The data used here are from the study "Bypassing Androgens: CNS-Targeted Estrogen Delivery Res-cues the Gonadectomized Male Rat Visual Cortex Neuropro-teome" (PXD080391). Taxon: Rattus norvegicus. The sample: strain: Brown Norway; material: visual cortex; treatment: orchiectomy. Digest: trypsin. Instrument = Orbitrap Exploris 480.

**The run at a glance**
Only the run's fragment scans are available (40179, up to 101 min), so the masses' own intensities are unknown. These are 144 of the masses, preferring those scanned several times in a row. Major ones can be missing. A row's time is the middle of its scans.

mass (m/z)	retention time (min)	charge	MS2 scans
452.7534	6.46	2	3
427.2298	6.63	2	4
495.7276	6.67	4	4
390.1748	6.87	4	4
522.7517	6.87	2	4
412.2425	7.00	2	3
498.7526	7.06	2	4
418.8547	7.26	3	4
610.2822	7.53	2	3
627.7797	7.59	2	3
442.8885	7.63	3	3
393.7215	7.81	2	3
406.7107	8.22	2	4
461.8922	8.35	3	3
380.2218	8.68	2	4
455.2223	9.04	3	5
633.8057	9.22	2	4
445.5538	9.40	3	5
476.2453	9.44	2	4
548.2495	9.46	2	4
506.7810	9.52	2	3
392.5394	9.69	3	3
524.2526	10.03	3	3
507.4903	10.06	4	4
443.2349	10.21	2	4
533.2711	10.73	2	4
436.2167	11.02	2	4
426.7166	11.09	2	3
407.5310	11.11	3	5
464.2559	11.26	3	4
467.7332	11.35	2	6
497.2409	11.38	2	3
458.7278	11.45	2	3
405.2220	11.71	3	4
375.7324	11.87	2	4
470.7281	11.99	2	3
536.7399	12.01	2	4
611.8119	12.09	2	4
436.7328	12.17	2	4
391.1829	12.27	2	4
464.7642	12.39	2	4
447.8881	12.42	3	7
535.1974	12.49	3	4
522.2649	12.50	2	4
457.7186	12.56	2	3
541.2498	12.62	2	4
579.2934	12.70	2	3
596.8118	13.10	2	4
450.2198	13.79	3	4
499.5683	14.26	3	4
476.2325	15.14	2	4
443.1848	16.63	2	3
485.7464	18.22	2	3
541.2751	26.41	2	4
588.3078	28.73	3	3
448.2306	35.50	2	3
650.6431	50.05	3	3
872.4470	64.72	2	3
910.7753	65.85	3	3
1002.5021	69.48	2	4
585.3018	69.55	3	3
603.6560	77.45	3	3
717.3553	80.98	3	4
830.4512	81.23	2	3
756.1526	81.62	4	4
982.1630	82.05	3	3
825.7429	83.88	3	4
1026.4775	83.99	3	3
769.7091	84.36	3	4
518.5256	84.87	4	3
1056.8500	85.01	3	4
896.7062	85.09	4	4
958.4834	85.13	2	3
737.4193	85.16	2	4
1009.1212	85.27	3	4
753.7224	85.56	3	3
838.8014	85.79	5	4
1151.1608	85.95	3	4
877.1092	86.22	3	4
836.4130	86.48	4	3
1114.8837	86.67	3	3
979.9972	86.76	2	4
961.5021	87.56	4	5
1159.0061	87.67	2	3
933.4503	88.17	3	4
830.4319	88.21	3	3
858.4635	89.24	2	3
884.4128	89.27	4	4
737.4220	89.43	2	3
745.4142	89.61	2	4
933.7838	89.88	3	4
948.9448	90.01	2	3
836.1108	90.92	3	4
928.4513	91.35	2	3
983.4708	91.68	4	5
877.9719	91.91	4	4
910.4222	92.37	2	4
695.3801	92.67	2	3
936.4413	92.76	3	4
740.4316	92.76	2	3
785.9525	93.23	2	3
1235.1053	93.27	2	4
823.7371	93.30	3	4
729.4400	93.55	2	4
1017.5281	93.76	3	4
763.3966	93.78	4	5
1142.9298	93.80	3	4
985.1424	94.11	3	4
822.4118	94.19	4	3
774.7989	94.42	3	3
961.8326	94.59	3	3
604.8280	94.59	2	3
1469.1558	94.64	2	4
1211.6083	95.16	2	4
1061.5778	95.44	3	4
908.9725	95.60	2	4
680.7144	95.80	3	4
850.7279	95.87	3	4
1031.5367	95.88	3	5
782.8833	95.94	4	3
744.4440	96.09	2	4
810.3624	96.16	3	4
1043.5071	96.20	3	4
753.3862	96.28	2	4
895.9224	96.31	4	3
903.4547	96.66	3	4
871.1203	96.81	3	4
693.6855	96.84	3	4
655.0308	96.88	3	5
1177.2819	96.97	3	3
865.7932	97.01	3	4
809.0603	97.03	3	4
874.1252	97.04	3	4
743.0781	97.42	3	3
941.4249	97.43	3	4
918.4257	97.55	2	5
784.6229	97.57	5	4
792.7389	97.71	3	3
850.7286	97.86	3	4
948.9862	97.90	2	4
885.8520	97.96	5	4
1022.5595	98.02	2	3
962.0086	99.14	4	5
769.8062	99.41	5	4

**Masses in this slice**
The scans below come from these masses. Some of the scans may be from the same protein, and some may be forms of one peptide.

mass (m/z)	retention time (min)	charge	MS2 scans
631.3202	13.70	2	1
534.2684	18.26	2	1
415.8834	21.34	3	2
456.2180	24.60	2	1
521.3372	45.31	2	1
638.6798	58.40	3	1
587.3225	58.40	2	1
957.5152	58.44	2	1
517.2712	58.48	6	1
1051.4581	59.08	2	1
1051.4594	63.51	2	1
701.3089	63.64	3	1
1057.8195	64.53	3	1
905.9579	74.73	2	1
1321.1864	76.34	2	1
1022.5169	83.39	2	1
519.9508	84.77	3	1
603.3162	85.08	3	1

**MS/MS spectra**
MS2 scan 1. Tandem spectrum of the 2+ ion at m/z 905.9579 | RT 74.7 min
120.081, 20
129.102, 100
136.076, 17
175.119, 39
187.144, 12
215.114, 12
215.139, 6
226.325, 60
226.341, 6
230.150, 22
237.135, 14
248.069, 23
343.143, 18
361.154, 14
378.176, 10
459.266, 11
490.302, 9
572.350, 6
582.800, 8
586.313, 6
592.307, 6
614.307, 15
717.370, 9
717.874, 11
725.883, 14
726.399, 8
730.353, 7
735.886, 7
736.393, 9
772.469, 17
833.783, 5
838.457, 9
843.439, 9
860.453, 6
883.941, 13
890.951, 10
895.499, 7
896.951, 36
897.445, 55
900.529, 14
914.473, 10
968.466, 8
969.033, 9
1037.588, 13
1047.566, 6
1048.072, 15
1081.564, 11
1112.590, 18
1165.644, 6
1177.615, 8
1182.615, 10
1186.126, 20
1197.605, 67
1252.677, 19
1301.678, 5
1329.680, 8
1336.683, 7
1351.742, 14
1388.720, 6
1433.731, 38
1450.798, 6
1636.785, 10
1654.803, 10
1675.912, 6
First choice: C[Carbamidomethyl]SLPRPWALTFSYGR
How sure: secure
From: Fructose-bisphosphate aldolase C (Aldoc, P09117)
Annotated peaks:
120.081, 20 <F immonium>
129.102, 100 <?>
136.076, 17 <Y immonium>
175.119, 39 <y1>
187.144, 12 <?>
215.114, 12 <y2-NH3>
215.139, 6 <?>
226.325, 60 <?>
226.341, 6 <?>
230.150, 22 <?>
237.135, 14 <?>
248.069, 23 <b2>
343.143, 18 <b3-H2O>
361.154, 14 <b3>
378.176, 10 <y3-NH3>
459.266, 11 <?>
490.302, 9 <?>
572.350, 6 <?>
582.800, 8 <b10-H2O++>
586.313, 6 <a5>
592.307, 6 <?>
614.307, 15 <b5>
717.370, 9 <y12-NH3++>
717.874, 11 <y12-NH3++ isotope>
725.883, 14 <y12++>
726.399, 8 <?>
730.353, 7 <y6>
735.886, 7 <?>
736.393, 9 <?>
772.469, 17 <?>
833.783, 5 <?>
838.457, 9 <?>
843.439, 9 <y7>
860.453, 6 <?>
883.941, 13 <?>
890.951, 10 <?>
895.499, 7 <?>
896.951, 36 <precursor-H2O++>
897.445, 55 <b7>
900.529, 14 <?>
914.473, 10 <y8>
968.466, 8 <b8>
969.033, 9 <?>
1037.588, 13 <?>
1047.566, 6 <?>
1048.072, 15 <?>
1081.564, 11 <b9>
1112.590, 18 <?>
1165.644, 6 <?>
1177.615, 8 <?>
1182.615, 10 <b10>
1186.126, 20 <?>
1197.605, 67 <y10>
1252.677, 19 <?>
1301.678, 5 <a11>
1329.680, 8 <b11>
1336.683, 7 <y11-NH3>
1351.742, 14 <?>
1388.720, 6 <?>
1433.731, 38 <y12-NH3>
1450.798, 6 <?>
1636.785, 10 <b14>
1654.803, 10 <?>
1675.912, 6 <?>
Probably co-isolated: ITKFESAFLSHVVSQHQSLLGNIR (3+), giving b2 215.139, y4 459.266, b4 490.302, y5 572.350, y7 772.469, y8 900.529, y9 1037.588, y10 1165.644, y11 1252.677, y12 1351.742

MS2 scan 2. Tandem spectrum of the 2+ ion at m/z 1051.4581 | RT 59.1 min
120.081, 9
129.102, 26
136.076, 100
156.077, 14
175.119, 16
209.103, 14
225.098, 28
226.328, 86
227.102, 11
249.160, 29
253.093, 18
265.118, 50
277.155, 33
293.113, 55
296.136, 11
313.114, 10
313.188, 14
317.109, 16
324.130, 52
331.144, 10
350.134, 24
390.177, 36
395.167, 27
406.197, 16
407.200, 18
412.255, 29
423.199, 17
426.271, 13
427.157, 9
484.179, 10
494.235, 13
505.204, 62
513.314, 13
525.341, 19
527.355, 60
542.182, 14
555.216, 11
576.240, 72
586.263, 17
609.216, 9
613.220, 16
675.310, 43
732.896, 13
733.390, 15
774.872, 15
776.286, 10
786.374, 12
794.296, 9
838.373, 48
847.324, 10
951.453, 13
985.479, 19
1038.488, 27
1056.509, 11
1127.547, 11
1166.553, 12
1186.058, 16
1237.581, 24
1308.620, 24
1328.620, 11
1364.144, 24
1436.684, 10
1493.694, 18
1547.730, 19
First choice: YEGSGDGGAAAQSLYVAN[Deamidated]HAY
How sure: secure
From: Fructose-bisphosphate aldolase C (Aldoc, P09117)
Annotated peaks:
120.081, 9 <?>
129.102, 26 <?>
136.076, 100 <Y immonium>
156.077, 14 <?>
175.119, 16 <?>
209.103, 14 <int(HA)>
225.098, 28 <int(N[Deamidated]H-CO)>
226.328, 86 <?>
227.102, 11 <?>
249.160, 29 <int(LY-CO)>
253.093, 18 <int(N[Deamidated]H)>
265.118, 50 <a2>
277.155, 33 <int(LY)>
293.113, 55 <b2>
296.136, 11 <?>
313.114, 10 <?>
313.188, 14 <?>
317.109, 16 <int(GSGD)>
324.130, 52 <int(AN[Deamidated]H)>
331.144, 10 <?>
350.134, 24 <b3>
390.177, 36 <y3>
395.167, 27 <int(AN[Deamidated]HA)>
406.197, 16 <?>
407.200, 18 <?>
412.255, 29 <?>
423.199, 17 <int(VAN[Deamidated]H)>
426.271, 13 <?>
427.157, 9 <?>
484.179, 10 <?>
494.235, 13 <?>
505.204, 62 <y4>
513.314, 13 <?>
525.341, 19 <?>
527.355, 60 <?>
542.182, 14 <?>
555.216, 11 <?>
576.240, 72 <y5>
586.263, 17 <?>
609.216, 9 <b6>
613.220, 16 <?>
675.310, 43 <y6>
732.896, 13 <?>
733.390, 15 <?>
774.872, 15 <?>
776.286, 10 <b9-H2O>
786.374, 12 <?>
794.296, 9 <b9>
838.373, 48 <y7>
847.324, 10 <b10-H2O>
951.453, 13 <y8>
985.479, 19 <?>
1038.488, 27 <y9>
1056.509, 11 <?>
1127.547, 11 <?>
1166.553, 12 <y10>
1186.058, 16 <?>
1237.581, 24 <y11>
1308.620, 24 <y12>
1328.620, 11 <?>
1364.144, 24 <?>
1436.684, 10 <y14>
1493.694, 18 <y15>
1547.730, 19 <?>

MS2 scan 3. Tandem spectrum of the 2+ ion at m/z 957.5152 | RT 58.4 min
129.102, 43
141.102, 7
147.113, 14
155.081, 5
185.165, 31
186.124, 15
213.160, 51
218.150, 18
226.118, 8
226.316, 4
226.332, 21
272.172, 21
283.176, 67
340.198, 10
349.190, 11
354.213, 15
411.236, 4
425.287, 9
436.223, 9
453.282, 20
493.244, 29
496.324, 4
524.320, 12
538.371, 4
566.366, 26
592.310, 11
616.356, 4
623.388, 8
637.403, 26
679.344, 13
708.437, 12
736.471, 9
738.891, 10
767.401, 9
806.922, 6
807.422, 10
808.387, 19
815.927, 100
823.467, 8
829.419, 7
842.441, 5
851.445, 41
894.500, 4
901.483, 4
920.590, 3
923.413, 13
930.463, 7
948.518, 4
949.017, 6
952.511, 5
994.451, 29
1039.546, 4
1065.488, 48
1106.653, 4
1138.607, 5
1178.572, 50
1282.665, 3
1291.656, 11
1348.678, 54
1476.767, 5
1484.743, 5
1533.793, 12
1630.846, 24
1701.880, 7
First choice: IVAPGKGILAADESVGSMAK
How sure: probable
From: Fructose-bisphosphate aldolase C (Aldoc, P09117)
Annotated peaks:
129.102, 43 <y1-H2O>
141.102, 7 <?>
147.113, 14 <y1>
155.081, 5 <int(PG)>
185.165, 31 <a2>
186.124, 15 <int(GK)>
213.160, 51 <b2>
218.150, 18 <y2>
226.118, 8 <int(APG)>
226.316, 4 <?>
226.332, 21 <?>
272.172, 21 <?>
283.176, 67 <int(PGK)>
340.198, 10 <int(PGKG)>
349.190, 11 <y3>
354.213, 15 <int(APGK)>
411.236, 4 <?>
425.287, 9 <?>
436.223, 9 <y4>
453.282, 20 <int(PGKGI)>
493.244, 29 <y5>
496.324, 4 <?>
524.320, 12 <?>
538.371, 4 <a6>
566.366, 26 <b6>
592.310, 11 <y6>
616.356, 4 <?>
623.388, 8 <b7>
637.403, 26 <?>
679.344, 13 <y7>
708.437, 12 <?>
736.471, 9 <b8>
738.891, 10 <y15++>
767.401, 9 <y16++>
806.922, 6 <y17-H2O++>
807.422, 10 <y17-H2O++ isotope>
808.387, 19 <y8>
815.927, 100 <y17++>
823.467, 8 <?>
829.419, 7 <?>
842.441, 5 <y18-H2O++>
851.445, 41 <y18++>
894.500, 4 <?>
901.483, 4 <?>
920.590, 3 <b10>
923.413, 13 <y9>
930.463, 7 <?>
948.518, 4 <precursor-H2O++>
949.017, 6 <precursor-NH3++>
952.511, 5 <?>
994.451, 29 <y10>
1039.546, 4 <?>
1065.488, 48 <y11>
1106.653, 4 <b12>
1138.607, 5 <?>
1178.572, 50 <y12>
1282.665, 3 <?>
1291.656, 11 <y13>
1348.678, 54 <y14>
1476.767, 5 <y15>
1484.743, 5 <?>
1533.793, 12 <y16>
1630.846, 24 <y17>
1701.880, 7 <y18>

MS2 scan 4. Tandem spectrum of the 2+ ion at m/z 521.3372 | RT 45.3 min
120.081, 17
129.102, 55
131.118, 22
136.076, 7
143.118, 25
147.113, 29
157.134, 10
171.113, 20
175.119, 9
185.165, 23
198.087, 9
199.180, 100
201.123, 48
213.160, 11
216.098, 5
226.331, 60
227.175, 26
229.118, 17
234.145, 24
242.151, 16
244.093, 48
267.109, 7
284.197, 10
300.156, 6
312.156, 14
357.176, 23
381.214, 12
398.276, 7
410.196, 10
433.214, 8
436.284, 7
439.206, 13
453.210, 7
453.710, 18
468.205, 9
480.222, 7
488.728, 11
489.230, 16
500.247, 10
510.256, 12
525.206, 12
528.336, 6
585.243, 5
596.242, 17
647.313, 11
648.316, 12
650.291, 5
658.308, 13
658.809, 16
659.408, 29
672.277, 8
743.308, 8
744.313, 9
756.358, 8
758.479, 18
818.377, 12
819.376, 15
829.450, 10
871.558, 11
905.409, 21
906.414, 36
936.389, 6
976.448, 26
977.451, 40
First choice: GILVGIKVDK
How sure: probable
From: Fructose-bisphosphate aldolase C (Aldoc, P09117)
Annotated peaks:
120.081, 17 <?>
129.102, 55 <y1-H2O>
131.118, 22 <?>
136.076, 7 <?>
143.118, 25 <a2>
147.113, 29 <y1>
157.134, 10 <?>
171.113, 20 <b2>
175.119, 9 <?>
185.165, 23 <?>
198.087, 9 <?>
199.180, 100 <?>
201.123, 48 <?>
213.160, 11 <?>
216.098, 5 <?>
226.331, 60 <?>
227.175, 26 <?>
229.118, 17 <?>
234.145, 24 <?>
242.151, 16 <?>
244.093, 48 <?>
267.109, 7 <?>
284.197, 10 <b3>
300.156, 6 <?>
312.156, 14 <?>
357.176, 23 <?>
381.214, 12 <?>
398.276, 7 <?>
410.196, 10 <?>
433.214, 8 <?>
436.284, 7 <y8++>
439.206, 13 <?>
453.210, 7 <?>
453.710, 18 <?>
468.205, 9 <?>
480.222, 7 <?>
488.728, 11 <?>
489.230, 16 <?>
500.247, 10 <?>
510.256, 12 <?>
525.206, 12 <?>
528.336, 6 <?>
585.243, 5 <?>
596.242, 17 <?>
647.313, 11 <?>
648.316, 12 <?>
650.291, 5 <?>
658.308, 13 <?>
658.809, 16 <?>
659.408, 29 <y6>
672.277, 8 <?>
743.308, 8 <?>
744.313, 9 <?>
756.358, 8 <?>
758.479, 18 <y7>
818.377, 12 <?>
819.376, 15 <?>
829.450, 10 <?>
871.558, 11 <y8>
905.409, 21 <?>
906.414, 36 <?>
936.389, 6 <?>
976.448, 26 <?>
977.451, 40 <?>
Probably co-isolated: ILQDIASGNHEFSK (3+), giving b2 227.175, y2 234.145, y3 381.214, y4 510.256, y5 647.313, y7 818.377, y8 905.409, y9 976.448

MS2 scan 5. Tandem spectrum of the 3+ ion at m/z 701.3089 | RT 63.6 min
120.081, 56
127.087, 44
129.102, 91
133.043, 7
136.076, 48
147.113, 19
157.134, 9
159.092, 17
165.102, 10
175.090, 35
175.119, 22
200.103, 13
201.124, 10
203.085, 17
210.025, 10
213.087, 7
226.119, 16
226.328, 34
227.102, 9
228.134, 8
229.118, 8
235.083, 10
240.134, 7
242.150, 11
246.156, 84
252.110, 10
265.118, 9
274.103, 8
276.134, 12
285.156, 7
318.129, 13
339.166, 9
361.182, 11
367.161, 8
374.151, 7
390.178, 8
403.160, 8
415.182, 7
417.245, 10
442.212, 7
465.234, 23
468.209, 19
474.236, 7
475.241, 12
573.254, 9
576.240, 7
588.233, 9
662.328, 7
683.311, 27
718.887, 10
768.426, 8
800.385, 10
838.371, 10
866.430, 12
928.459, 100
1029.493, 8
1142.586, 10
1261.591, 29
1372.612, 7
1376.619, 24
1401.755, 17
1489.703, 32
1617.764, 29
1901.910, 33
First choice: YEGSGDGGAAAQSLYVAN[Deamidated]HAY
How sure: uncertain
From: Fructose-bisphosphate aldolase C (Aldoc, P09117), if the peptide is right
Annotated peaks:
120.081, 56 <?>
127.087, 44 <?>
129.102, 91 <?>
133.043, 7 <?>
136.076, 48 <Y immonium>
147.113, 19 <?>
157.134, 9 <?>
159.092, 17 <?>
165.102, 10 <?>
175.090, 35 <?>
175.119, 22 <?>
200.103, 13 <?>
201.124, 10 <?>
203.085, 17 <?>
210.025, 10 <?>
213.087, 7 <?>
226.119, 16 <?>
226.328, 34 <?>
227.102, 9 <?>
228.134, 8 <?>
229.118, 8 <?>
235.083, 10 <?>
240.134, 7 <?>
242.150, 11 <?>
246.156, 84 <?>
252.110, 10 <?>
265.118, 9 <a2>
274.103, 8 <?>
276.134, 12 <?>
285.156, 7 <?>
318.129, 13 <?>
339.166, 9 <?>
361.182, 11 <?>
367.161, 8 <?>
374.151, 7 <?>
390.178, 8 <y3>
403.160, 8 <?>
415.182, 7 <?>
417.245, 10 <?>
442.212, 7 <?>
465.234, 23 <?>
468.209, 19 <?>
474.236, 7 <?>
475.241, 12 <?>
573.254, 9 <?>
576.240, 7 <y5>
588.233, 9 <?>
662.328, 7 <?>
683.311, 27 <?>
718.887, 10 <?>
768.426, 8 <?>
800.385, 10 <?>
838.371, 10 <y7>
866.430, 12 <?>
928.459, 100 <?>
1029.493, 8 <?>
1142.586, 10 <?>
1261.591, 29 <?>
1372.612, 7 <?>
1376.619, 24 <?>
1401.755, 17 <?>
1489.703, 32 <?>
1617.764, 29 <?>
1901.910, 33 <?>

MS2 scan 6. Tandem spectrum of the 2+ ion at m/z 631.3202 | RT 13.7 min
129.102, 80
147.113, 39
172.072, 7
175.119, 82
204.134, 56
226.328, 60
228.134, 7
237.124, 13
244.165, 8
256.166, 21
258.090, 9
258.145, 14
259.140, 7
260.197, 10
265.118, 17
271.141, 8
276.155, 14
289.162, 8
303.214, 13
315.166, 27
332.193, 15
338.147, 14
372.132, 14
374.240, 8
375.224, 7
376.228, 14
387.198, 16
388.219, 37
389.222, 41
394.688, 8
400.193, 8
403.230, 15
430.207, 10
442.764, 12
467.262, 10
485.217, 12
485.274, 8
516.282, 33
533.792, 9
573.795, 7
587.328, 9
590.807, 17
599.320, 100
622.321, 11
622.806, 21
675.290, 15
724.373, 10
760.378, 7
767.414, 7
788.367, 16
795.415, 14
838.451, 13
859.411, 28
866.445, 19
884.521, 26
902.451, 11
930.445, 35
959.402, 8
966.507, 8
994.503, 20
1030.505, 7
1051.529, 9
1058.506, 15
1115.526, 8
First choice: RAEM[Oxidation]NGLAAQGK
How sure: secure
From: Fructose-bisphosphate aldolase C (Aldoc, P09117)
Annotated peaks:
129.102, 80 <y1-H2O>
147.113, 39 <y1>
172.072, 7 <?>
175.119, 82 <?>
204.134, 56 <y2>
226.328, 60 <?>
228.134, 7 <?>
237.124, 13 <?>
244.165, 8 <?>
256.166, 21 <int(LAA)>
258.090, 9 <?>
258.145, 14 <?>
259.140, 7 <?>
260.197, 10 <?>
265.118, 17 <?>
271.141, 8 <int(AAQ)>
276.155, 14 <?>
289.162, 8 <?>
303.214, 13 <?>
315.166, 27 <y3-NH3>
332.193, 15 <y3>
338.147, 14 <b6++>
372.132, 14 <?>
374.240, 8 <?>
375.224, 7 <?>
376.228, 14 <?>
387.198, 16 <?>
388.219, 37 <?>
389.222, 41 <?>
394.688, 8 <b7++>
400.193, 8 <?>
403.230, 15 <y4>
430.207, 10 <b8++>
442.764, 12 <?>
467.262, 10 <?>
485.217, 12 <?>
485.274, 8 <?>
516.282, 33 <?>
533.792, 9 <?>
573.795, 7 <?>
587.328, 9 <?>
590.807, 17 <?>
599.320, 100 <precursor-CH4SO++>
622.321, 11 <?>
622.806, 21 <precursor-NH3++>
675.290, 15 <b6>
724.373, 10 <b7-CH4SO>
760.378, 7 <a7>
767.414, 7 <?>
788.367, 16 <b7>
795.415, 14 <b8-CH4SO>
838.451, 13 <?>
859.411, 28 <b8>
866.445, 19 <b9-CH4SO>
884.521, 26 <?>
902.451, 11 <a9>
930.445, 35 <b9>
959.402, 8 <?>
966.507, 8 <?>
994.503, 20 <b10-CH4SO>
1030.505, 7 <a10>
1051.529, 9 <b11-CH4SO>
1058.506, 15 <b10>
1115.526, 8 <b11>

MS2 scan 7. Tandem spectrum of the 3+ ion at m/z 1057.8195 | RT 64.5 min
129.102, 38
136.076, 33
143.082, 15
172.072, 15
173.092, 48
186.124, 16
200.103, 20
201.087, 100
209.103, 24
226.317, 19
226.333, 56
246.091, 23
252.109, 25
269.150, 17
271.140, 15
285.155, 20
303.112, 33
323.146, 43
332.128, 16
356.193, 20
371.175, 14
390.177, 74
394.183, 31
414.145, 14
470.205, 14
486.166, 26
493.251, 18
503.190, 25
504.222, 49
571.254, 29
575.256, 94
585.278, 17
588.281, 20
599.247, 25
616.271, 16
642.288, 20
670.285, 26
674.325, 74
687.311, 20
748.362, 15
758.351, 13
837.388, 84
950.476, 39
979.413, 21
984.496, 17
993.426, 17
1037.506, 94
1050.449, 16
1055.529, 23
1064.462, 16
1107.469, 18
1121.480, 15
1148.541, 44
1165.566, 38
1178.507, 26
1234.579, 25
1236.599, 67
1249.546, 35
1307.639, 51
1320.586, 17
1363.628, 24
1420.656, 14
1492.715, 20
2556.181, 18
First choice: AEMNGLAAQGKYEGSGDGGAAAQSLYVANHAY
How sure: secure
From: Fructose-bisphosphate aldolase C (Aldoc, P09117)
Annotated peaks:
129.102, 38 <?>
136.076, 33 <Y immonium>
143.082, 15 <int(AA)>
172.072, 15 <int(NG)>
173.092, 48 <a2>
186.124, 16 <int(GK)>
200.103, 20 <int(AQ)>
201.087, 100 <b2>
209.103, 24 <int(HA)>
226.317, 19 <?>
226.333, 56 <?>
246.091, 23 <int(MN)>
252.109, 25 <int(NH)>
269.150, 17 <?>
271.140, 15 <int(AAQ)>
285.155, 20 <int(NGL)>
303.112, 33 <int(MNG)>
323.146, 43 <int(ANH)>
332.128, 16 <b3>
356.193, 20 <int(NGLA)>
371.175, 14 <?>
390.177, 74 <y3>
394.183, 31 <int(ANHA)>
414.145, 14 <?>
470.205, 14 <?>
486.166, 26 <b5-NH3>
493.251, 18 <?>
503.190, 25 <b5>
504.222, 49 <y4>
571.254, 29 <?>
575.256, 94 <y5>
585.278, 17 <?>
588.281, 20 <a6>
599.247, 25 <b6-NH3>
616.271, 16 <b6>
642.288, 20 <?>
670.285, 26 <b7-NH3>
674.325, 74 <y6>
687.311, 20 <b7>
748.362, 15 <?>
758.351, 13 <b8>
837.388, 84 <y7>
950.476, 39 <y8>
979.413, 21 <?>
984.496, 17 <?>
993.426, 17 <?>
1037.506, 94 <y9>
1050.449, 16 <?>
1055.529, 23 <?>
1064.462, 16 <?>
1107.469, 18 <?>
1121.480, 15 <?>
1148.541, 44 <y10-NH3>
1165.566, 38 <y10>
1178.507, 26 <?>
1234.579, 25 <b12>
1236.599, 67 <y11>
1249.546, 35 <?>
1307.639, 51 <y12>
1320.586, 17 <?>
1363.628, 24 <b13>
1420.656, 14 <b14>
1492.715, 20 <y15>
2556.181, 18 <y26>

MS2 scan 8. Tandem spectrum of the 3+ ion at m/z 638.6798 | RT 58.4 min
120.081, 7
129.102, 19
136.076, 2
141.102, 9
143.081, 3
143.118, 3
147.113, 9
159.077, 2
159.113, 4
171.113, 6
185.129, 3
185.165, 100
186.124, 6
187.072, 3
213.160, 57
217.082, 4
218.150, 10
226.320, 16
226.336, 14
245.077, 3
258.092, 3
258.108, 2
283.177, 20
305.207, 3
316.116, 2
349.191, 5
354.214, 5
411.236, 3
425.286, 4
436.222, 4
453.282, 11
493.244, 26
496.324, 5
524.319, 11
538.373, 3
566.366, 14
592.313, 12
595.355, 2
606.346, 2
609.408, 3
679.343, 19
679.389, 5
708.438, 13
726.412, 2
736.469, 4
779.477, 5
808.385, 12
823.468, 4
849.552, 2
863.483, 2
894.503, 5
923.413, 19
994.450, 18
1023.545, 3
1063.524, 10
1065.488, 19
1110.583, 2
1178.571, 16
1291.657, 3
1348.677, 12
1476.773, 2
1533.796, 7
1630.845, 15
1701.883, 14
The same neutral mass as scan 3, at another charge and at about the same time. Shared peaks include that scan's y11, y12, y13, y14, y15, y16, y17 and y18.
First choice: IVAPGKGILAADESVGSMAK
How sure: probable
From: Fructose-bisphosphate aldolase C (Aldoc, P09117)
Annotated peaks:
120.081, 7 <?>
129.102, 19 <y1-H2O>
136.076, 2 <?>
141.102, 9 <?>
143.081, 3 <int(AA)>
143.118, 3 <int(VA-CO)>
147.113, 9 <y1>
159.077, 2 <int(AD-CO)>
159.113, 4 <?>
171.113, 6 <int(VA)>
185.129, 3 <int(LA)>
185.165, 100 <a2>
186.124, 6 <int(GK)>
187.072, 3 <int(AD)>
213.160, 57 <b2>
217.082, 4 <int(ES)>
218.150, 10 <y2>
226.320, 16 <?>
226.336, 14 <?>
245.077, 3 <int(DE)>
258.092, 3 <?>
258.108, 2 <int(AAD)>
283.177, 20 <int(PGK)>
305.207, 3 <?>
316.116, 2 <int(ADE)>
349.191, 5 <y3>
354.214, 5 <int(APGK)>
411.236, 3 <?>
425.286, 4 <b9++>
436.222, 4 <y4>
453.282, 11 <int(PGKGI)>
493.244, 26 <y5>
496.324, 5 <b11++>
524.319, 11 <?>
538.373, 3 <a6>
566.366, 14 <b6>
592.313, 12 <y6>
595.355, 2 <?>
606.346, 2 <?>
609.408, 3 <?>
679.343, 19 <y7>
679.389, 5 <?>
708.438, 13 <?>
726.412, 2 <?>
736.469, 4 <b8>
779.477, 5 <?>
808.385, 12 <y8>
823.468, 4 <?>
849.552, 2 <b9>
863.483, 2 <?>
894.503, 5 <?>
923.413, 19 <y9>
994.450, 18 <y10>
1023.545, 3 <?>
1063.524, 10 <?>
1065.488, 19 <y11>
1110.583, 2 <?>
1178.571, 16 <y12>
1291.657, 3 <y13>
1348.677, 12 <y14>
1476.773, 2 <y15>
1533.796, 7 <y16>
1630.845, 15 <y17>
1701.883, 14 <y18>

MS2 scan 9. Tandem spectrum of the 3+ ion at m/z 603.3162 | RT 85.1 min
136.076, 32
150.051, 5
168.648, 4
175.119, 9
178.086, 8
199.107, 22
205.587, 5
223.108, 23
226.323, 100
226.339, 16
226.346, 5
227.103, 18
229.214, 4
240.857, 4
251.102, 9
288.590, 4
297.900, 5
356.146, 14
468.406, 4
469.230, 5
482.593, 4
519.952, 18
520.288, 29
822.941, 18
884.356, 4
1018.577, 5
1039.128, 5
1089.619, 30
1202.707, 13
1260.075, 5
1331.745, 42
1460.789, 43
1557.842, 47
First choice: YSPEEIAMATVTALRR
How sure: secure
From: Fructose-bisphosphate aldolase C (Aldoc, P09117)
Annotated peaks:
136.076, 32 <Y immonium>
150.051, 5 <?>
168.648, 4 <?>
175.119, 9 <y1>
178.086, 8 <?>
199.107, 22 <int(PE-CO)>
205.587, 5 <?>
223.108, 23 <a2>
226.323, 100 <?>
226.339, 16 <?>
226.346, 5 <?>
227.103, 18 <int(PE)>
229.214, 4 <?>
240.857, 4 <?>
251.102, 9 <b2>
288.590, 4 <?>
297.900, 5 <?>
356.146, 14 <int(PEE)>
468.406, 4 <?>
469.230, 5 <int(PEEI)>
482.593, 4 <?>
519.952, 18 <y14+++>
520.288, 29 <y14+++ isotope>
822.941, 18 <y15++>
884.356, 4 <?>
1018.577, 5 <y9>
1039.128, 5 <?>
1089.619, 30 <y10>
1202.707, 13 <y11>
1260.075, 5 <?>
1331.745, 42 <y12>
1460.789, 43 <y13>
1557.842, 47 <y14>

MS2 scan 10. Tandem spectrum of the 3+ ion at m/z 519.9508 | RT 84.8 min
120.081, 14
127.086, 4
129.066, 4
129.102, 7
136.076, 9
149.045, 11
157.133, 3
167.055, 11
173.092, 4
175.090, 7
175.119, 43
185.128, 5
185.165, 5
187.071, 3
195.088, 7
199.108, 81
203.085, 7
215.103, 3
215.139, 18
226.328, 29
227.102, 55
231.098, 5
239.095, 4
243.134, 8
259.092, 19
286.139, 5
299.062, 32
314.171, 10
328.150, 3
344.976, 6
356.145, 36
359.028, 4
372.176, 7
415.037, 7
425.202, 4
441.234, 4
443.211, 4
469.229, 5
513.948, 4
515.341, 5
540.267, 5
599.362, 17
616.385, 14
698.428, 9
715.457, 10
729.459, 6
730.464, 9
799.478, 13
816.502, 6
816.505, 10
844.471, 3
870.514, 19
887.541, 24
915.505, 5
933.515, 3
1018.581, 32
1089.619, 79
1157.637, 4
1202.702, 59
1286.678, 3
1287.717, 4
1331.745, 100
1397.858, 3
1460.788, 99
Against scan 9, this peptide measures about 250.10 Da lighter. Recurring here: scan 9's y1, y9, y10, y11, y12 and y13.
First choice: PEEIAMATVTALRR
How sure: secure
From: Fructose-bisphosphate aldolase C (Aldoc, P09117)
Annotated peaks:
120.081, 14 <?>
127.086, 4 <?>
129.066, 4 <?>
129.102, 7 <?>
136.076, 9 <?>
149.045, 11 <?>
157.133, 3 <int(IA-CO)>
167.055, 11 <?>
173.092, 4 <int(AT)>
175.090, 7 <int(AM-CO)>
175.119, 43 <y1>
185.128, 5 <int(IA)>
185.165, 5 <?>
187.071, 3 <?>
195.088, 7 <?>
199.108, 81 <a2>
203.085, 7 <int(AM)>
215.103, 3 <?>
215.139, 18 <int(EI-CO)>
226.328, 29 <?>
227.102, 55 <b2>
231.098, 5 <int(EE-CO)>
239.095, 4 <?>
243.134, 8 <int(EI)>
259.092, 19 <int(EE)>
286.139, 5 <?>
299.062, 32 <?>
314.171, 10 <int(EIA)>
328.150, 3 <a3>
344.976, 6 <?>
356.145, 36 <b3>
359.028, 4 <?>
372.176, 7 <int(EEI)>
415.037, 7 <?>
425.202, 4 <?>
441.234, 4 <a4>
443.211, 4 <int(EEIA)>
469.229, 5 <b4>
513.948, 4 <precursor-H2O+++>
515.341, 5 <y4>
540.267, 5 <b5>
599.362, 17 <y5-NH3>
616.385, 14 <y5>
698.428, 9 <y6-NH3>
715.457, 10 <y6>
729.459, 6 <?>
730.464, 9 <?>
799.478, 13 <y7-NH3>
816.502, 6 <?>
816.505, 10 <y7>
844.471, 3 <?>
870.514, 19 <y8-NH3>
887.541, 24 <y8>
915.505, 5 <?>
933.515, 3 <?>
1018.581, 32 <y9>
1089.619, 79 <y10>
1157.637, 4 <?>
1202.702, 59 <y11>
1286.678, 3 <?>
1287.717, 4 <?>
1331.745, 100 <y12>
1397.858, 3 <?>
1460.788, 99 <y13>

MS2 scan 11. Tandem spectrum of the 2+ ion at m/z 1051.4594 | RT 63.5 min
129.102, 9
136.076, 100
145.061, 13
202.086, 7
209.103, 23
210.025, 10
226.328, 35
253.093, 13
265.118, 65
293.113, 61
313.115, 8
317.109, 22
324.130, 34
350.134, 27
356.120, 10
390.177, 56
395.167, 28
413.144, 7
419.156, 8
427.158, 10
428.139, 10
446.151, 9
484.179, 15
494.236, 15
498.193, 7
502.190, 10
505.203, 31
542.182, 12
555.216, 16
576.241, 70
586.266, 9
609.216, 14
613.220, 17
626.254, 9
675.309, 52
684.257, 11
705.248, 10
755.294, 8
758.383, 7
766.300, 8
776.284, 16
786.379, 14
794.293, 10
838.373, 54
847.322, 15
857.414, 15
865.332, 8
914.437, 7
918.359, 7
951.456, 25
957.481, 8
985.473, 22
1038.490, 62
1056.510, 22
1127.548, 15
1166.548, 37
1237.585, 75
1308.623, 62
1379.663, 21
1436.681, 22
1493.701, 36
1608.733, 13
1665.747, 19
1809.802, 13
The same precursor as scan 2, but 4 min later. The peaks in common include that scan's y7, y8, y9, y10, y11, y12, y14 and y15.
First choice: YEGSGDGGAAAQSLYVAN[Deamidated]HAY
How sure: secure
From: Fructose-bisphosphate aldolase C (Aldoc, P09117)
Annotated peaks:
129.102, 9 <?>
136.076, 100 <Y immonium>
145.061, 13 <int(GS)>
202.086, 7 <?>
209.103, 23 <int(HA)>
210.025, 10 <?>
226.328, 35 <?>
253.093, 13 <int(N[Deamidated]H)>
265.118, 65 <a2>
293.113, 61 <b2>
313.115, 8 <?>
317.109, 22 <int(GSGD)>
324.130, 34 <int(AN[Deamidated]H)>
350.134, 27 <b3>
356.120, 10 <?>
390.177, 56 <y3>
395.167, 28 <int(AN[Deamidated]HA)>
413.144, 7 <?>
419.156, 8 <b4-H2O>
427.158, 10 <?>
428.139, 10 <?>
446.151, 9 <?>
484.179, 15 <?>
494.236, 15 <?>
498.193, 7 <?>
502.190, 10 <?>
505.203, 31 <y4>
542.182, 12 <?>
555.216, 16 <?>
576.241, 70 <y5>
586.266, 9 <?>
609.216, 14 <b6>
613.220, 17 <?>
626.254, 9 <?>
675.309, 52 <y6>
684.257, 11 <?>
705.248, 10 <b8-H2O>
755.294, 8 <?>
758.383, 7 <?>
766.300, 8 <a9>
776.284, 16 <b9-H2O>
786.379, 14 <?>
794.293, 10 <b9>
838.373, 54 <y7>
847.322, 15 <b10-H2O>
857.414, 15 <?>
865.332, 8 <b10>
914.437, 7 <?>
918.359, 7 <b11-H2O>
951.456, 25 <y8>
957.481, 8 <?>
985.473, 22 <?>
1038.490, 62 <y9>
1056.510, 22 <?>
1127.548, 15 <?>
1166.548, 37 <y10>
1237.585, 75 <y11>
1308.623, 62 <y12>
1379.663, 21 <y13>
1436.681, 22 <y14>
1493.701, 36 <y15>
1608.733, 13 <y16>
1665.747, 19 <y17>
1809.802, 13 <y19>

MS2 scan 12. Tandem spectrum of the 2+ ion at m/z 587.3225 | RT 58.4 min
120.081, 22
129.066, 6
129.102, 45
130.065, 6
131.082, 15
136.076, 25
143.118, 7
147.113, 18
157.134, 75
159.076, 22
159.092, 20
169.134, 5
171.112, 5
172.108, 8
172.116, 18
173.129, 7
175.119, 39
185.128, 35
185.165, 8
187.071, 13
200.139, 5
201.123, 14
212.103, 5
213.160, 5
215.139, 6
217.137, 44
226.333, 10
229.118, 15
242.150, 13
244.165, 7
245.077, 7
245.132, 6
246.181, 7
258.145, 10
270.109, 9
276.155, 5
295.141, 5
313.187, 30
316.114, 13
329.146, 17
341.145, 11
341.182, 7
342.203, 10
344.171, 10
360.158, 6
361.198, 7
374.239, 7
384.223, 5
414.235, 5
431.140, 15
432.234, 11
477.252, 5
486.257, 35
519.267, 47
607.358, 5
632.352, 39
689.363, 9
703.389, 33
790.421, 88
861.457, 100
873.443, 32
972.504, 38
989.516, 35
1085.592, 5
First choice: ALQASALSAWR
How sure: secure
From: Fructose-bisphosphate aldolase C (Aldoc, P09117)
Annotated peaks:
120.081, 22 <?>
129.066, 6 <?>
129.102, 45 <?>
130.065, 6 <?>
131.082, 15 <int(AS-CO)>
136.076, 25 <?>
143.118, 7 <?>
147.113, 18 <?>
157.134, 75 <a2>
159.076, 22 <int(AS)>
159.092, 20 <W immonium>
169.134, 5 <?>
171.112, 5 <?>
172.108, 8 <?>
172.116, 18 <?>
173.129, 7 <int(LS-CO)>
175.119, 39 <y1>
185.128, 35 <b2>
185.165, 8 <?>
187.071, 13 <?>
200.139, 5 <?>
201.123, 14 <int(LS)>
212.103, 5 <?>
213.160, 5 <?>
215.139, 6 <?>
217.137, 44 <?>
226.333, 10 <?>
229.118, 15 <?>
242.150, 13 <int(LQ)>
244.165, 7 <?>
245.077, 7 <?>
245.132, 6 <?>
246.181, 7 <?>
258.145, 10 <?>
270.109, 9 <?>
276.155, 5 <?>
295.141, 5 <?>
313.187, 30 <b3>
316.114, 13 <?>
329.146, 17 <?>
341.145, 11 <?>
341.182, 7 <?>
342.203, 10 <?>
344.171, 10 <y2-NH3>
360.158, 6 <?>
361.198, 7 <y2>
374.239, 7 <?>
384.223, 5 <b4>
414.235, 5 <?>
431.140, 15 <?>
432.234, 11 <y3>
477.252, 5 <?>
486.257, 35 <y9-H2O++>
519.267, 47 <y4>
607.358, 5 <?>
632.352, 39 <y5>
689.363, 9 <?>
703.389, 33 <y6>
790.421, 88 <y7>
861.457, 100 <y8>
873.443, 32 <?>
972.504, 38 <?>
989.516, 35 <y9>
1085.592, 5 <?>

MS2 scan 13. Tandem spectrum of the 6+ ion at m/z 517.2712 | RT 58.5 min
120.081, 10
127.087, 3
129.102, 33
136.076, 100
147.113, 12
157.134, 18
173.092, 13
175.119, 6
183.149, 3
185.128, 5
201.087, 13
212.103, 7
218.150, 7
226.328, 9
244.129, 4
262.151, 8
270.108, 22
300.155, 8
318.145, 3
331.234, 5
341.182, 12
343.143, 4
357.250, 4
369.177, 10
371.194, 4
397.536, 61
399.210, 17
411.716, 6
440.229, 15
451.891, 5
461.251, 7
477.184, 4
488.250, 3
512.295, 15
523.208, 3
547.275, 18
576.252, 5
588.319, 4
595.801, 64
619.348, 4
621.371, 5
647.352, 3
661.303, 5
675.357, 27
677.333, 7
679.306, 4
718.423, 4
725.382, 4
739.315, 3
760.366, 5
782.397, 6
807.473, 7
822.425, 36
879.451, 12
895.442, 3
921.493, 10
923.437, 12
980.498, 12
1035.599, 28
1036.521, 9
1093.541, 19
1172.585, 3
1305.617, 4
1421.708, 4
First choice: ALSDHHVYLEGTLLKPNMVTPGHAC[Carbamidomethyl]PIK
How sure: probable
From: Fructose-bisphosphate aldolase C (Aldoc, P09117)
Annotated peaks:
120.081, 10 <?>
127.087, 3 <?>
129.102, 33 <y1-H2O>
136.076, 100 <Y immonium>
147.113, 12 <y1>
157.134, 18 <a2>
173.092, 13 <?>
175.119, 6 <?>
183.149, 3 <?>
185.128, 5 <b2>
201.087, 13 <?>
212.103, 7 <?>
218.150, 7 <?>
226.328, 9 <?>
244.129, 4 <?>
262.151, 8 <?>
270.108, 22 <?>
300.155, 8 <int(LEG)>
318.145, 3 <?>
331.234, 5 <?>
341.182, 12 <?>
343.143, 4 <int(PNM)>
357.250, 4 <y3>
369.177, 10 <b4-H2O>
371.194, 4 <?>
397.536, 61 <?>
399.210, 17 <?>
411.716, 6 <?>
440.229, 15 <y8++>
451.891, 5 <?>
461.251, 7 <?>
477.184, 4 <int(SDHH)>
488.250, 3 <?>
512.295, 15 <?>
523.208, 3 <int(PGHAC[Carbamidomethyl])>
547.275, 18 <?>
576.252, 5 <?>
588.319, 4 <y5>
595.801, 64 <?>
619.348, 4 <?>
621.371, 5 <?>
647.352, 3 <?>
661.303, 5 <b6>
675.357, 27 <?>
677.333, 7 <?>
679.306, 4 <?>
718.423, 4 <?>
725.382, 4 <y6>
739.315, 3 <?>
760.366, 5 <b7>
782.397, 6 <y7>
807.473, 7 <?>
822.425, 36 <?>
879.451, 12 <y8>
895.442, 3 <a8>
921.493, 10 <?>
923.437, 12 <b8>
980.498, 12 <y9>
1035.599, 28 <?>
1036.521, 9 <b9>
1093.541, 19 <?>
1172.585, 3 <?>
1305.617, 4 <b12-H2O>
1421.708, 4 <y13>

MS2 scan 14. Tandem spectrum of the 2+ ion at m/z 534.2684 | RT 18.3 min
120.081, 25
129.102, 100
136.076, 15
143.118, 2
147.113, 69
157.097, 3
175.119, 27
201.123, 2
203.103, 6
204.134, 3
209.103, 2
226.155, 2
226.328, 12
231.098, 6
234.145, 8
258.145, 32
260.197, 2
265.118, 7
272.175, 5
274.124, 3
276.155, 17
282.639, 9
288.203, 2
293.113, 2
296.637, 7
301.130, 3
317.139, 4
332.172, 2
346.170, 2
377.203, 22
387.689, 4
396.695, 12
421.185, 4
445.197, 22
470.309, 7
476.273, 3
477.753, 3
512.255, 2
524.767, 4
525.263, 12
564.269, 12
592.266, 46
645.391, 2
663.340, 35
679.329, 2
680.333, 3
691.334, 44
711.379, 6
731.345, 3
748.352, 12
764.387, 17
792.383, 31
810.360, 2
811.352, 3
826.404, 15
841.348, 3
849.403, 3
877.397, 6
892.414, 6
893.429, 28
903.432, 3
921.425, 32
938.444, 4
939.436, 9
First choice: RC[Carbamidomethyl]QFVTEK
How sure: secure
From: Fructose-bisphosphate aldolase C (Aldoc, P09117)
Annotated peaks:
120.081, 25 <F immonium>
129.102, 100 <y1-H2O>
136.076, 15 <?>
143.118, 2 <?>
147.113, 69 <y1>
157.097, 3 <?>
175.119, 27 <?>
201.123, 2 <int(VT)>
203.103, 6 <int(TE-CO)>
204.134, 3 <?>
209.103, 2 <?>
226.155, 2 <?>
226.328, 12 <?>
231.098, 6 <int(TE)>
234.145, 8 <?>
258.145, 32 <y2-H2O>
260.197, 2 <?>
265.118, 7 <?>
272.175, 5 <?>
274.124, 3 <?>
276.155, 17 <y2>
282.639, 9 <?>
288.203, 2 <?>
293.113, 2 <?>
296.637, 7 <b4++>
301.130, 3 <?>
317.139, 4 <b2>
332.172, 2 <?>
346.170, 2 <b5++>
377.203, 22 <y3>
387.689, 4 <b6-H2O++>
396.695, 12 <b6++>
421.185, 4 <?>
445.197, 22 <b3>
470.309, 7 <?>
476.273, 3 <y4>
477.753, 3 <?>
512.255, 2 <?>
524.767, 4 <?>
525.263, 12 <precursor-H2O++>
564.269, 12 <a4>
592.266, 46 <b4>
645.391, 2 <?>
663.340, 35 <a5>
679.329, 2 <?>
680.333, 3 <?>
691.334, 44 <b5>
711.379, 6 <?>
731.345, 3 <?>
748.352, 12 <?>
764.387, 17 <a6>
792.383, 31 <b6>
810.360, 2 <?>
811.352, 3 <?>
826.404, 15 <?>
841.348, 3 <?>
849.403, 3 <?>
877.397, 6 <?>
892.414, 6 <?>
893.429, 28 <a7>
903.432, 3 <?>
921.425, 32 <b7>
938.444, 4 <?>
939.436, 9 <?>

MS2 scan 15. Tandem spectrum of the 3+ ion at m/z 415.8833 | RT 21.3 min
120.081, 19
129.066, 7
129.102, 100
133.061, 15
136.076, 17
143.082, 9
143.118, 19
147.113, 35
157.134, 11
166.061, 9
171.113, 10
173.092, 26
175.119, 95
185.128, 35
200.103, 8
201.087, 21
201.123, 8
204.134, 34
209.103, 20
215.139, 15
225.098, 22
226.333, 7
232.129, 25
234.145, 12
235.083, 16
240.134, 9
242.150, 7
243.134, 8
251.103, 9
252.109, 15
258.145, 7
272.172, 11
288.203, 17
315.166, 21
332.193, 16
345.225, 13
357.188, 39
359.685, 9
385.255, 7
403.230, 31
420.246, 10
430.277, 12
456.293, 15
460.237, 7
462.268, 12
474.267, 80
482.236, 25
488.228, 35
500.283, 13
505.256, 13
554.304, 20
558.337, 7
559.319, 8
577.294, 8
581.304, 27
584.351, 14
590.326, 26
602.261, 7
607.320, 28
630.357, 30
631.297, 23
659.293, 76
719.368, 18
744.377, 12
Compared with scan 6, this peptide measures about 16.00 Da lighter. Recurring here: that scan's y1, y2, y3 and y4. Shifted by that mass: that scan's b6 to 659.293.
First choice: RAEMNGLAAQGK
How sure: secure
From: Fructose-bisphosphate aldolase C (Aldoc, P09117)
Annotated peaks:
120.081, 19 <?>
129.066, 7 <?>
129.102, 100 <y1-H2O>
133.061, 15 <?>
136.076, 17 <?>
143.082, 9 <?>
143.118, 19 <?>
147.113, 35 <y1>
157.134, 11 <?>
166.061, 9 <?>
171.113, 10 <?>
173.092, 26 <?>
175.119, 95 <?>
185.128, 35 <?>
200.103, 8 <?>
201.087, 21 <?>
201.123, 8 <?>
204.134, 34 <y2>
209.103, 20 <?>
215.139, 15 <?>
225.098, 22 <?>
226.333, 7 <?>
232.129, 25 <?>
234.145, 12 <?>
235.083, 16 <?>
240.134, 9 <?>
242.150, 7 <int(GLA)>
243.134, 8 <?>
251.103, 9 <?>
252.109, 15 <?>
258.145, 7 <?>
272.172, 11 <?>
288.203, 17 <?>
315.166, 21 <y3-NH3>
332.193, 16 <y3>
345.225, 13 <?>
357.188, 39 <b3>
359.685, 9 <?>
385.255, 7 <?>
403.230, 31 <y4>
420.246, 10 <?>
430.277, 12 <?>
456.293, 15 <?>
460.237, 7 <a4>
462.268, 12 <?>
474.267, 80 <y5>
482.236, 25 <?>
488.228, 35 <b4>
500.283, 13 <?>
505.256, 13 <?>
554.304, 20 <?>
558.337, 7 <?>
559.319, 8 <?>
577.294, 8 <?>
581.304, 27 <?>
584.351, 14 <?>
590.326, 26 <?>
602.261, 7 <?>
607.320, 28 <?>
630.357, 30 <?>
631.297, 23 <a6>
659.293, 76 <b6>
719.368, 18 <?>
744.377, 12 <?>

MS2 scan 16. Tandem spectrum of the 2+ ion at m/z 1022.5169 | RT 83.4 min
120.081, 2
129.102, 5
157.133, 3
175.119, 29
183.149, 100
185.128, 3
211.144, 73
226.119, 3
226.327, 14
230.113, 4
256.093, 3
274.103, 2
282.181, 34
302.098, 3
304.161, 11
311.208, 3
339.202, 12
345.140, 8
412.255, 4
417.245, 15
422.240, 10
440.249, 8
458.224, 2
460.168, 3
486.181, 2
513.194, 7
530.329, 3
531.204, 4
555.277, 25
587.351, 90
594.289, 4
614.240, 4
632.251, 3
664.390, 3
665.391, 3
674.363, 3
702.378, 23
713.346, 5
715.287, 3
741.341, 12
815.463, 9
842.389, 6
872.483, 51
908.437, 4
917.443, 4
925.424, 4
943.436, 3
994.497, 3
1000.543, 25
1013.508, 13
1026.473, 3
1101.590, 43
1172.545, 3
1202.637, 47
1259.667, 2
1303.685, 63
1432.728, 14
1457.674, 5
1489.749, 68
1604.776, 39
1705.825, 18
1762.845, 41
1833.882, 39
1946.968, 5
First choice: PLAGTDGETTTQGLDGLLER
How sure: secure
From: Fructose-bisphosphate aldolase C (Aldoc, P09117)
Annotated peaks:
120.081, 2 <?>
129.102, 5 <?>
157.133, 3 <int(LA-CO)>
175.119, 29 <y1>
183.149, 100 <a2>
185.128, 3 <int(LA)>
211.144, 73 <b2>
226.119, 3 <?>
226.327, 14 <?>
230.113, 4 <int(TQ)>
256.093, 3 <int(GTD-H2O)>
274.103, 2 <int(GTD)>
282.181, 34 <b3>
302.098, 3 <int(DGE)>
304.161, 11 <y2>
311.208, 3 <a4>
339.202, 12 <b4>
345.140, 8 <int(AGTD)>
412.255, 4 <a5>
417.245, 15 <y3>
422.240, 10 <b5-H2O>
440.249, 8 <b5>
458.224, 2 <?>
460.168, 3 <?>
486.181, 2 <?>
513.194, 7 <?>
530.329, 3 <y4>
531.204, 4 <?>
555.277, 25 <b6>
587.351, 90 <y5>
594.289, 4 <b7-H2O>
614.240, 4 <?>
632.251, 3 <?>
664.390, 3 <?>
665.391, 3 <?>
674.363, 3 <?>
702.378, 23 <y6>
713.346, 5 <a8>
715.287, 3 <?>
741.341, 12 <b8>
815.463, 9 <y7>
842.389, 6 <b9>
872.483, 51 <y8>
908.437, 4 <y18-H2O++>
917.443, 4 <y18++>
925.424, 4 <b10-H2O>
943.436, 3 <b10>
994.497, 3 <?>
1000.543, 25 <y9>
1013.508, 13 <precursor-H2O++>
1026.473, 3 <b11-H2O>
1101.590, 43 <y10>
1172.545, 3 <b12>
1202.637, 47 <y11>
1259.667, 2 <?>
1303.685, 63 <y12>
1432.728, 14 <y13>
1457.674, 5 <b15>
1489.749, 68 <y14>
1604.776, 39 <y15>
1705.825, 18 <y16>
1762.845, 41 <y17>
1833.882, 39 <y18>
1946.968, 5 <y19>

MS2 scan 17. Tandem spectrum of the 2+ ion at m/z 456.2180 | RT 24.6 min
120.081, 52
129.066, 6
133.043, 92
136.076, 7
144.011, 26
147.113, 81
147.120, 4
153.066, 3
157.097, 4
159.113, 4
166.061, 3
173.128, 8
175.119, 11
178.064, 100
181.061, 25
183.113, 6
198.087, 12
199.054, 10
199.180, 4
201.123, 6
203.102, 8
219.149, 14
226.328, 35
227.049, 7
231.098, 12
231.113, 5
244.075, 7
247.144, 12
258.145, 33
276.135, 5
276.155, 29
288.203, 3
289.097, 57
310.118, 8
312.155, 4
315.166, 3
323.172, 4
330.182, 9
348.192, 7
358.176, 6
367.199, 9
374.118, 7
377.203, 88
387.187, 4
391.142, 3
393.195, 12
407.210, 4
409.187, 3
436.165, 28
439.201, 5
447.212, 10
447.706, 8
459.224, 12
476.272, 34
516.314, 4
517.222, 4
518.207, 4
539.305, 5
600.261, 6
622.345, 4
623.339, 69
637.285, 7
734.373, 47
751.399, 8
Relative to scan 14, the neutral mass is about 156.10 Da lighter. Recurring here: that scan's y1, y2, y3 and y4. Shifted by that mass: scan 14's b3 to 289.097 (b2 here), b4 to 436.165 (b3 here).
First choice: C[Carbamidomethyl]QFVTEK
How sure: secure
From: Fructose-bisphosphate aldolase C (Aldoc, P09117)
Annotated peaks:
120.081, 52 <F immonium>
129.066, 6 <?>
133.043, 92 <a1>
136.076, 7 <?>
144.011, 26 <?>
147.113, 81 <y1>
147.120, 4 <?>
153.066, 3 <?>
157.097, 4 <?>
159.113, 4 <?>
166.061, 3 <?>
173.128, 8 <int(VT-CO)>
175.119, 11 <?>
178.064, 100 <?>
181.061, 25 <?>
183.113, 6 <int(VT-H2O)>
198.087, 12 <?>
199.054, 10 <?>
199.180, 4 <?>
201.123, 6 <int(VT)>
203.102, 8 <int(TE-CO)>
219.149, 14 <int(FV-CO)>
226.328, 35 <?>
227.049, 7 <?>
231.098, 12 <int(TE)>
231.113, 5 <?>
244.075, 7 <?>
247.144, 12 <int(FV)>
258.145, 33 <y2-H2O>
276.135, 5 <int(QF)>
276.155, 29 <y2>
288.203, 3 <?>
289.097, 57 <b2>
310.118, 8 <?>
312.155, 4 <?>
315.166, 3 <?>
323.172, 4 <?>
330.182, 9 <int(FVT-H2O)>
348.192, 7 <int(FVT)>
358.176, 6 <?>
367.199, 9 <y6-H2O++>
374.118, 7 <?>
377.203, 88 <y3>
387.187, 4 <?>
391.142, 3 <?>
393.195, 12 <?>
407.210, 4 <?>
409.187, 3 <?>
436.165, 28 <b3>
439.201, 5 <?>
447.212, 10 <precursor-H2O++>
447.706, 8 <precursor-NH3++>
459.224, 12 <?>
476.272, 34 <y4>
516.314, 4 <?>
517.222, 4 <b4-H2O>
518.207, 4 <b4-NH3>
539.305, 5 <?>
600.261, 6 <?>
622.345, 4 <?>
623.339, 69 <y5>
637.285, 7 <?>
734.373, 47 <y6-NH3>
751.399, 8 <y6>

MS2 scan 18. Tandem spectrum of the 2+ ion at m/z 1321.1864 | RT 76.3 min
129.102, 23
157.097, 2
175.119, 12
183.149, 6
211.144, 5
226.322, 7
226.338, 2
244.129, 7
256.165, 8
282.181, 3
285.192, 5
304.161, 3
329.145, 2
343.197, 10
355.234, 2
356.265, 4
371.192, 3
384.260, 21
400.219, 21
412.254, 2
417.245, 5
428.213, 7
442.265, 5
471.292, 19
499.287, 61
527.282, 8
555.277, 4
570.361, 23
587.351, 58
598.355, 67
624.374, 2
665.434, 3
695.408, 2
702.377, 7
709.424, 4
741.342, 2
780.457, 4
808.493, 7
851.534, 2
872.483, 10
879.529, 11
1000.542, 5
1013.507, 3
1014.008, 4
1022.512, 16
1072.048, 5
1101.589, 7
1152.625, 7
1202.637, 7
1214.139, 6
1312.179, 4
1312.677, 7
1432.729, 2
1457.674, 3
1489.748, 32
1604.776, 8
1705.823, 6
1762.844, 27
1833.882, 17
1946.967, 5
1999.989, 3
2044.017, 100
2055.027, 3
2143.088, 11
Against scan 16, this peptide measures about 597.34 Da heavier. Recurring here: scan 16's y11, y13, y14, y15, y16, y17, y18 and y19. Moved by the same mass: that scan's b2 to 808.493 (b8 here), b3 to 879.529 (b9 here), b6 to 1152.625 (b12 here), b15 to 2055.027 (b21 here).
First choice: VDKGVVPLAGTDGETTTQGLDGLLER
How sure: secure
From: Fructose-bisphosphate aldolase C (Aldoc, P09117)
Annotated peaks:
129.102, 23 <int(GV-CO)>
157.097, 2 <int(GV)>
175.119, 12 <y1>
183.149, 6 <int(PL-CO)>
211.144, 5 <int(PL)>
226.322, 7 <?>
226.338, 2 <?>
244.129, 7 <int(DK)>
256.165, 8 <int(GVV)>
282.181, 3 <int(PLA)>
285.192, 5 <int(KGV)>
304.161, 3 <y2>
329.145, 2 <?>
343.197, 10 <b3>
355.234, 2 <?>
356.265, 4 <?>
371.192, 3 <?>
384.260, 21 <int(KGVV)>
400.219, 21 <b4>
412.254, 2 <?>
417.245, 5 <y3>
428.213, 7 <?>
442.265, 5 <?>
471.292, 19 <a5>
499.287, 61 <b5>
527.282, 8 <?>
555.277, 4 <int(PLAGTD)>
570.361, 23 <a6>
587.351, 58 <y5>
598.355, 67 <b6>
624.374, 2 <?>
665.434, 3 <?>
695.408, 2 <b7>
702.377, 7 <y6>
709.424, 4 <?>
741.342, 2 <?>
780.457, 4 <?>
808.493, 7 <b8>
851.534, 2 <a9>
872.483, 10 <y8>
879.529, 11 <b9>
1000.542, 5 <y9>
1013.507, 3 <y20-H2O++>
1014.008, 4 <y20-NH3++>
1022.512, 16 <y20++>
1072.048, 5 <y21++>
1101.589, 7 <y10>
1152.625, 7 <b12>
1202.637, 7 <y11>
1214.139, 6 <y24++>
1312.179, 4 <precursor-H2O++>
1312.677, 7 <precursor-NH3++>
1432.729, 2 <y13>
1457.674, 3 <?>
1489.748, 32 <y14>
1604.776, 8 <y15>
1705.823, 6 <y16>
1762.844, 27 <y17>
1833.882, 17 <y18>
1946.967, 5 <y19>
1999.989, 3 <?>
2044.017, 100 <y20>
2055.027, 3 <b21>
2143.088, 11 <y21>

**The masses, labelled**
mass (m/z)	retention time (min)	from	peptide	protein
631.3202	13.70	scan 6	RAEM[Oxidation]NGLAAQGK	Aldoc
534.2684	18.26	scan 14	RC[Carbamidomethyl]QFVTEK	Aldoc
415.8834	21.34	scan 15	RAEMNGLAAQGK	Aldoc
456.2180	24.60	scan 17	C[Carbamidomethyl]QFVTEK	Aldoc
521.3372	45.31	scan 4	GILVGIKVDK	Aldoc
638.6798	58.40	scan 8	IVAPGKGILAADESVGSMAK	Aldoc
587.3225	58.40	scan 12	ALQASALSAWR	Aldoc
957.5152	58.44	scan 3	IVAPGKGILAADESVGSMAK	Aldoc
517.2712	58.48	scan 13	ALSDHHVYLEGTLLKPNMVTPGHAC[Carbamidomethyl]PIK	Aldoc
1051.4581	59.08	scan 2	YEGSGDGGAAAQSLYVAN[Deamidated]HAY	Aldoc
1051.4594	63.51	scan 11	YEGSGDGGAAAQSLYVAN[Deamidated]HAY	Aldoc
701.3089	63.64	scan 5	YEGSGDGGAAAQSLYVAN[Deamidated]HAY (only a guess)	Aldoc, if the peptide is right
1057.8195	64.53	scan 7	AEMNGLAAQGKYEGSGDGGAAAQSLYVANHAY	Aldoc
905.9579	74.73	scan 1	C[Carbamidomethyl]SLPRPWALTFSYGR	Aldoc
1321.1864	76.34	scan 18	VDKGVVPLAGTDGETTTQGLDGLLER	Aldoc
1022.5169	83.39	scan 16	PLAGTDGETTTQGLDGLLER	Aldoc
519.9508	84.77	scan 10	PEEIAMATVTALRR	Aldoc
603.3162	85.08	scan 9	YSPEEIAMATVTALRR	Aldoc

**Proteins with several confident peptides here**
- Scans 1, 2, 3, 4, 6, 7, 8, 9, 10, 11, 12, 13, 14, 15, 16, 17 and 18: 14 peptides of Fructose-bisphosphate aldolase C (Aldoc, P09117). These scans cover residues 23-42, 102-134, 201-208, 216-259, 290-315 and 331-363 of its 363 residues. Scan 5 may belong here too.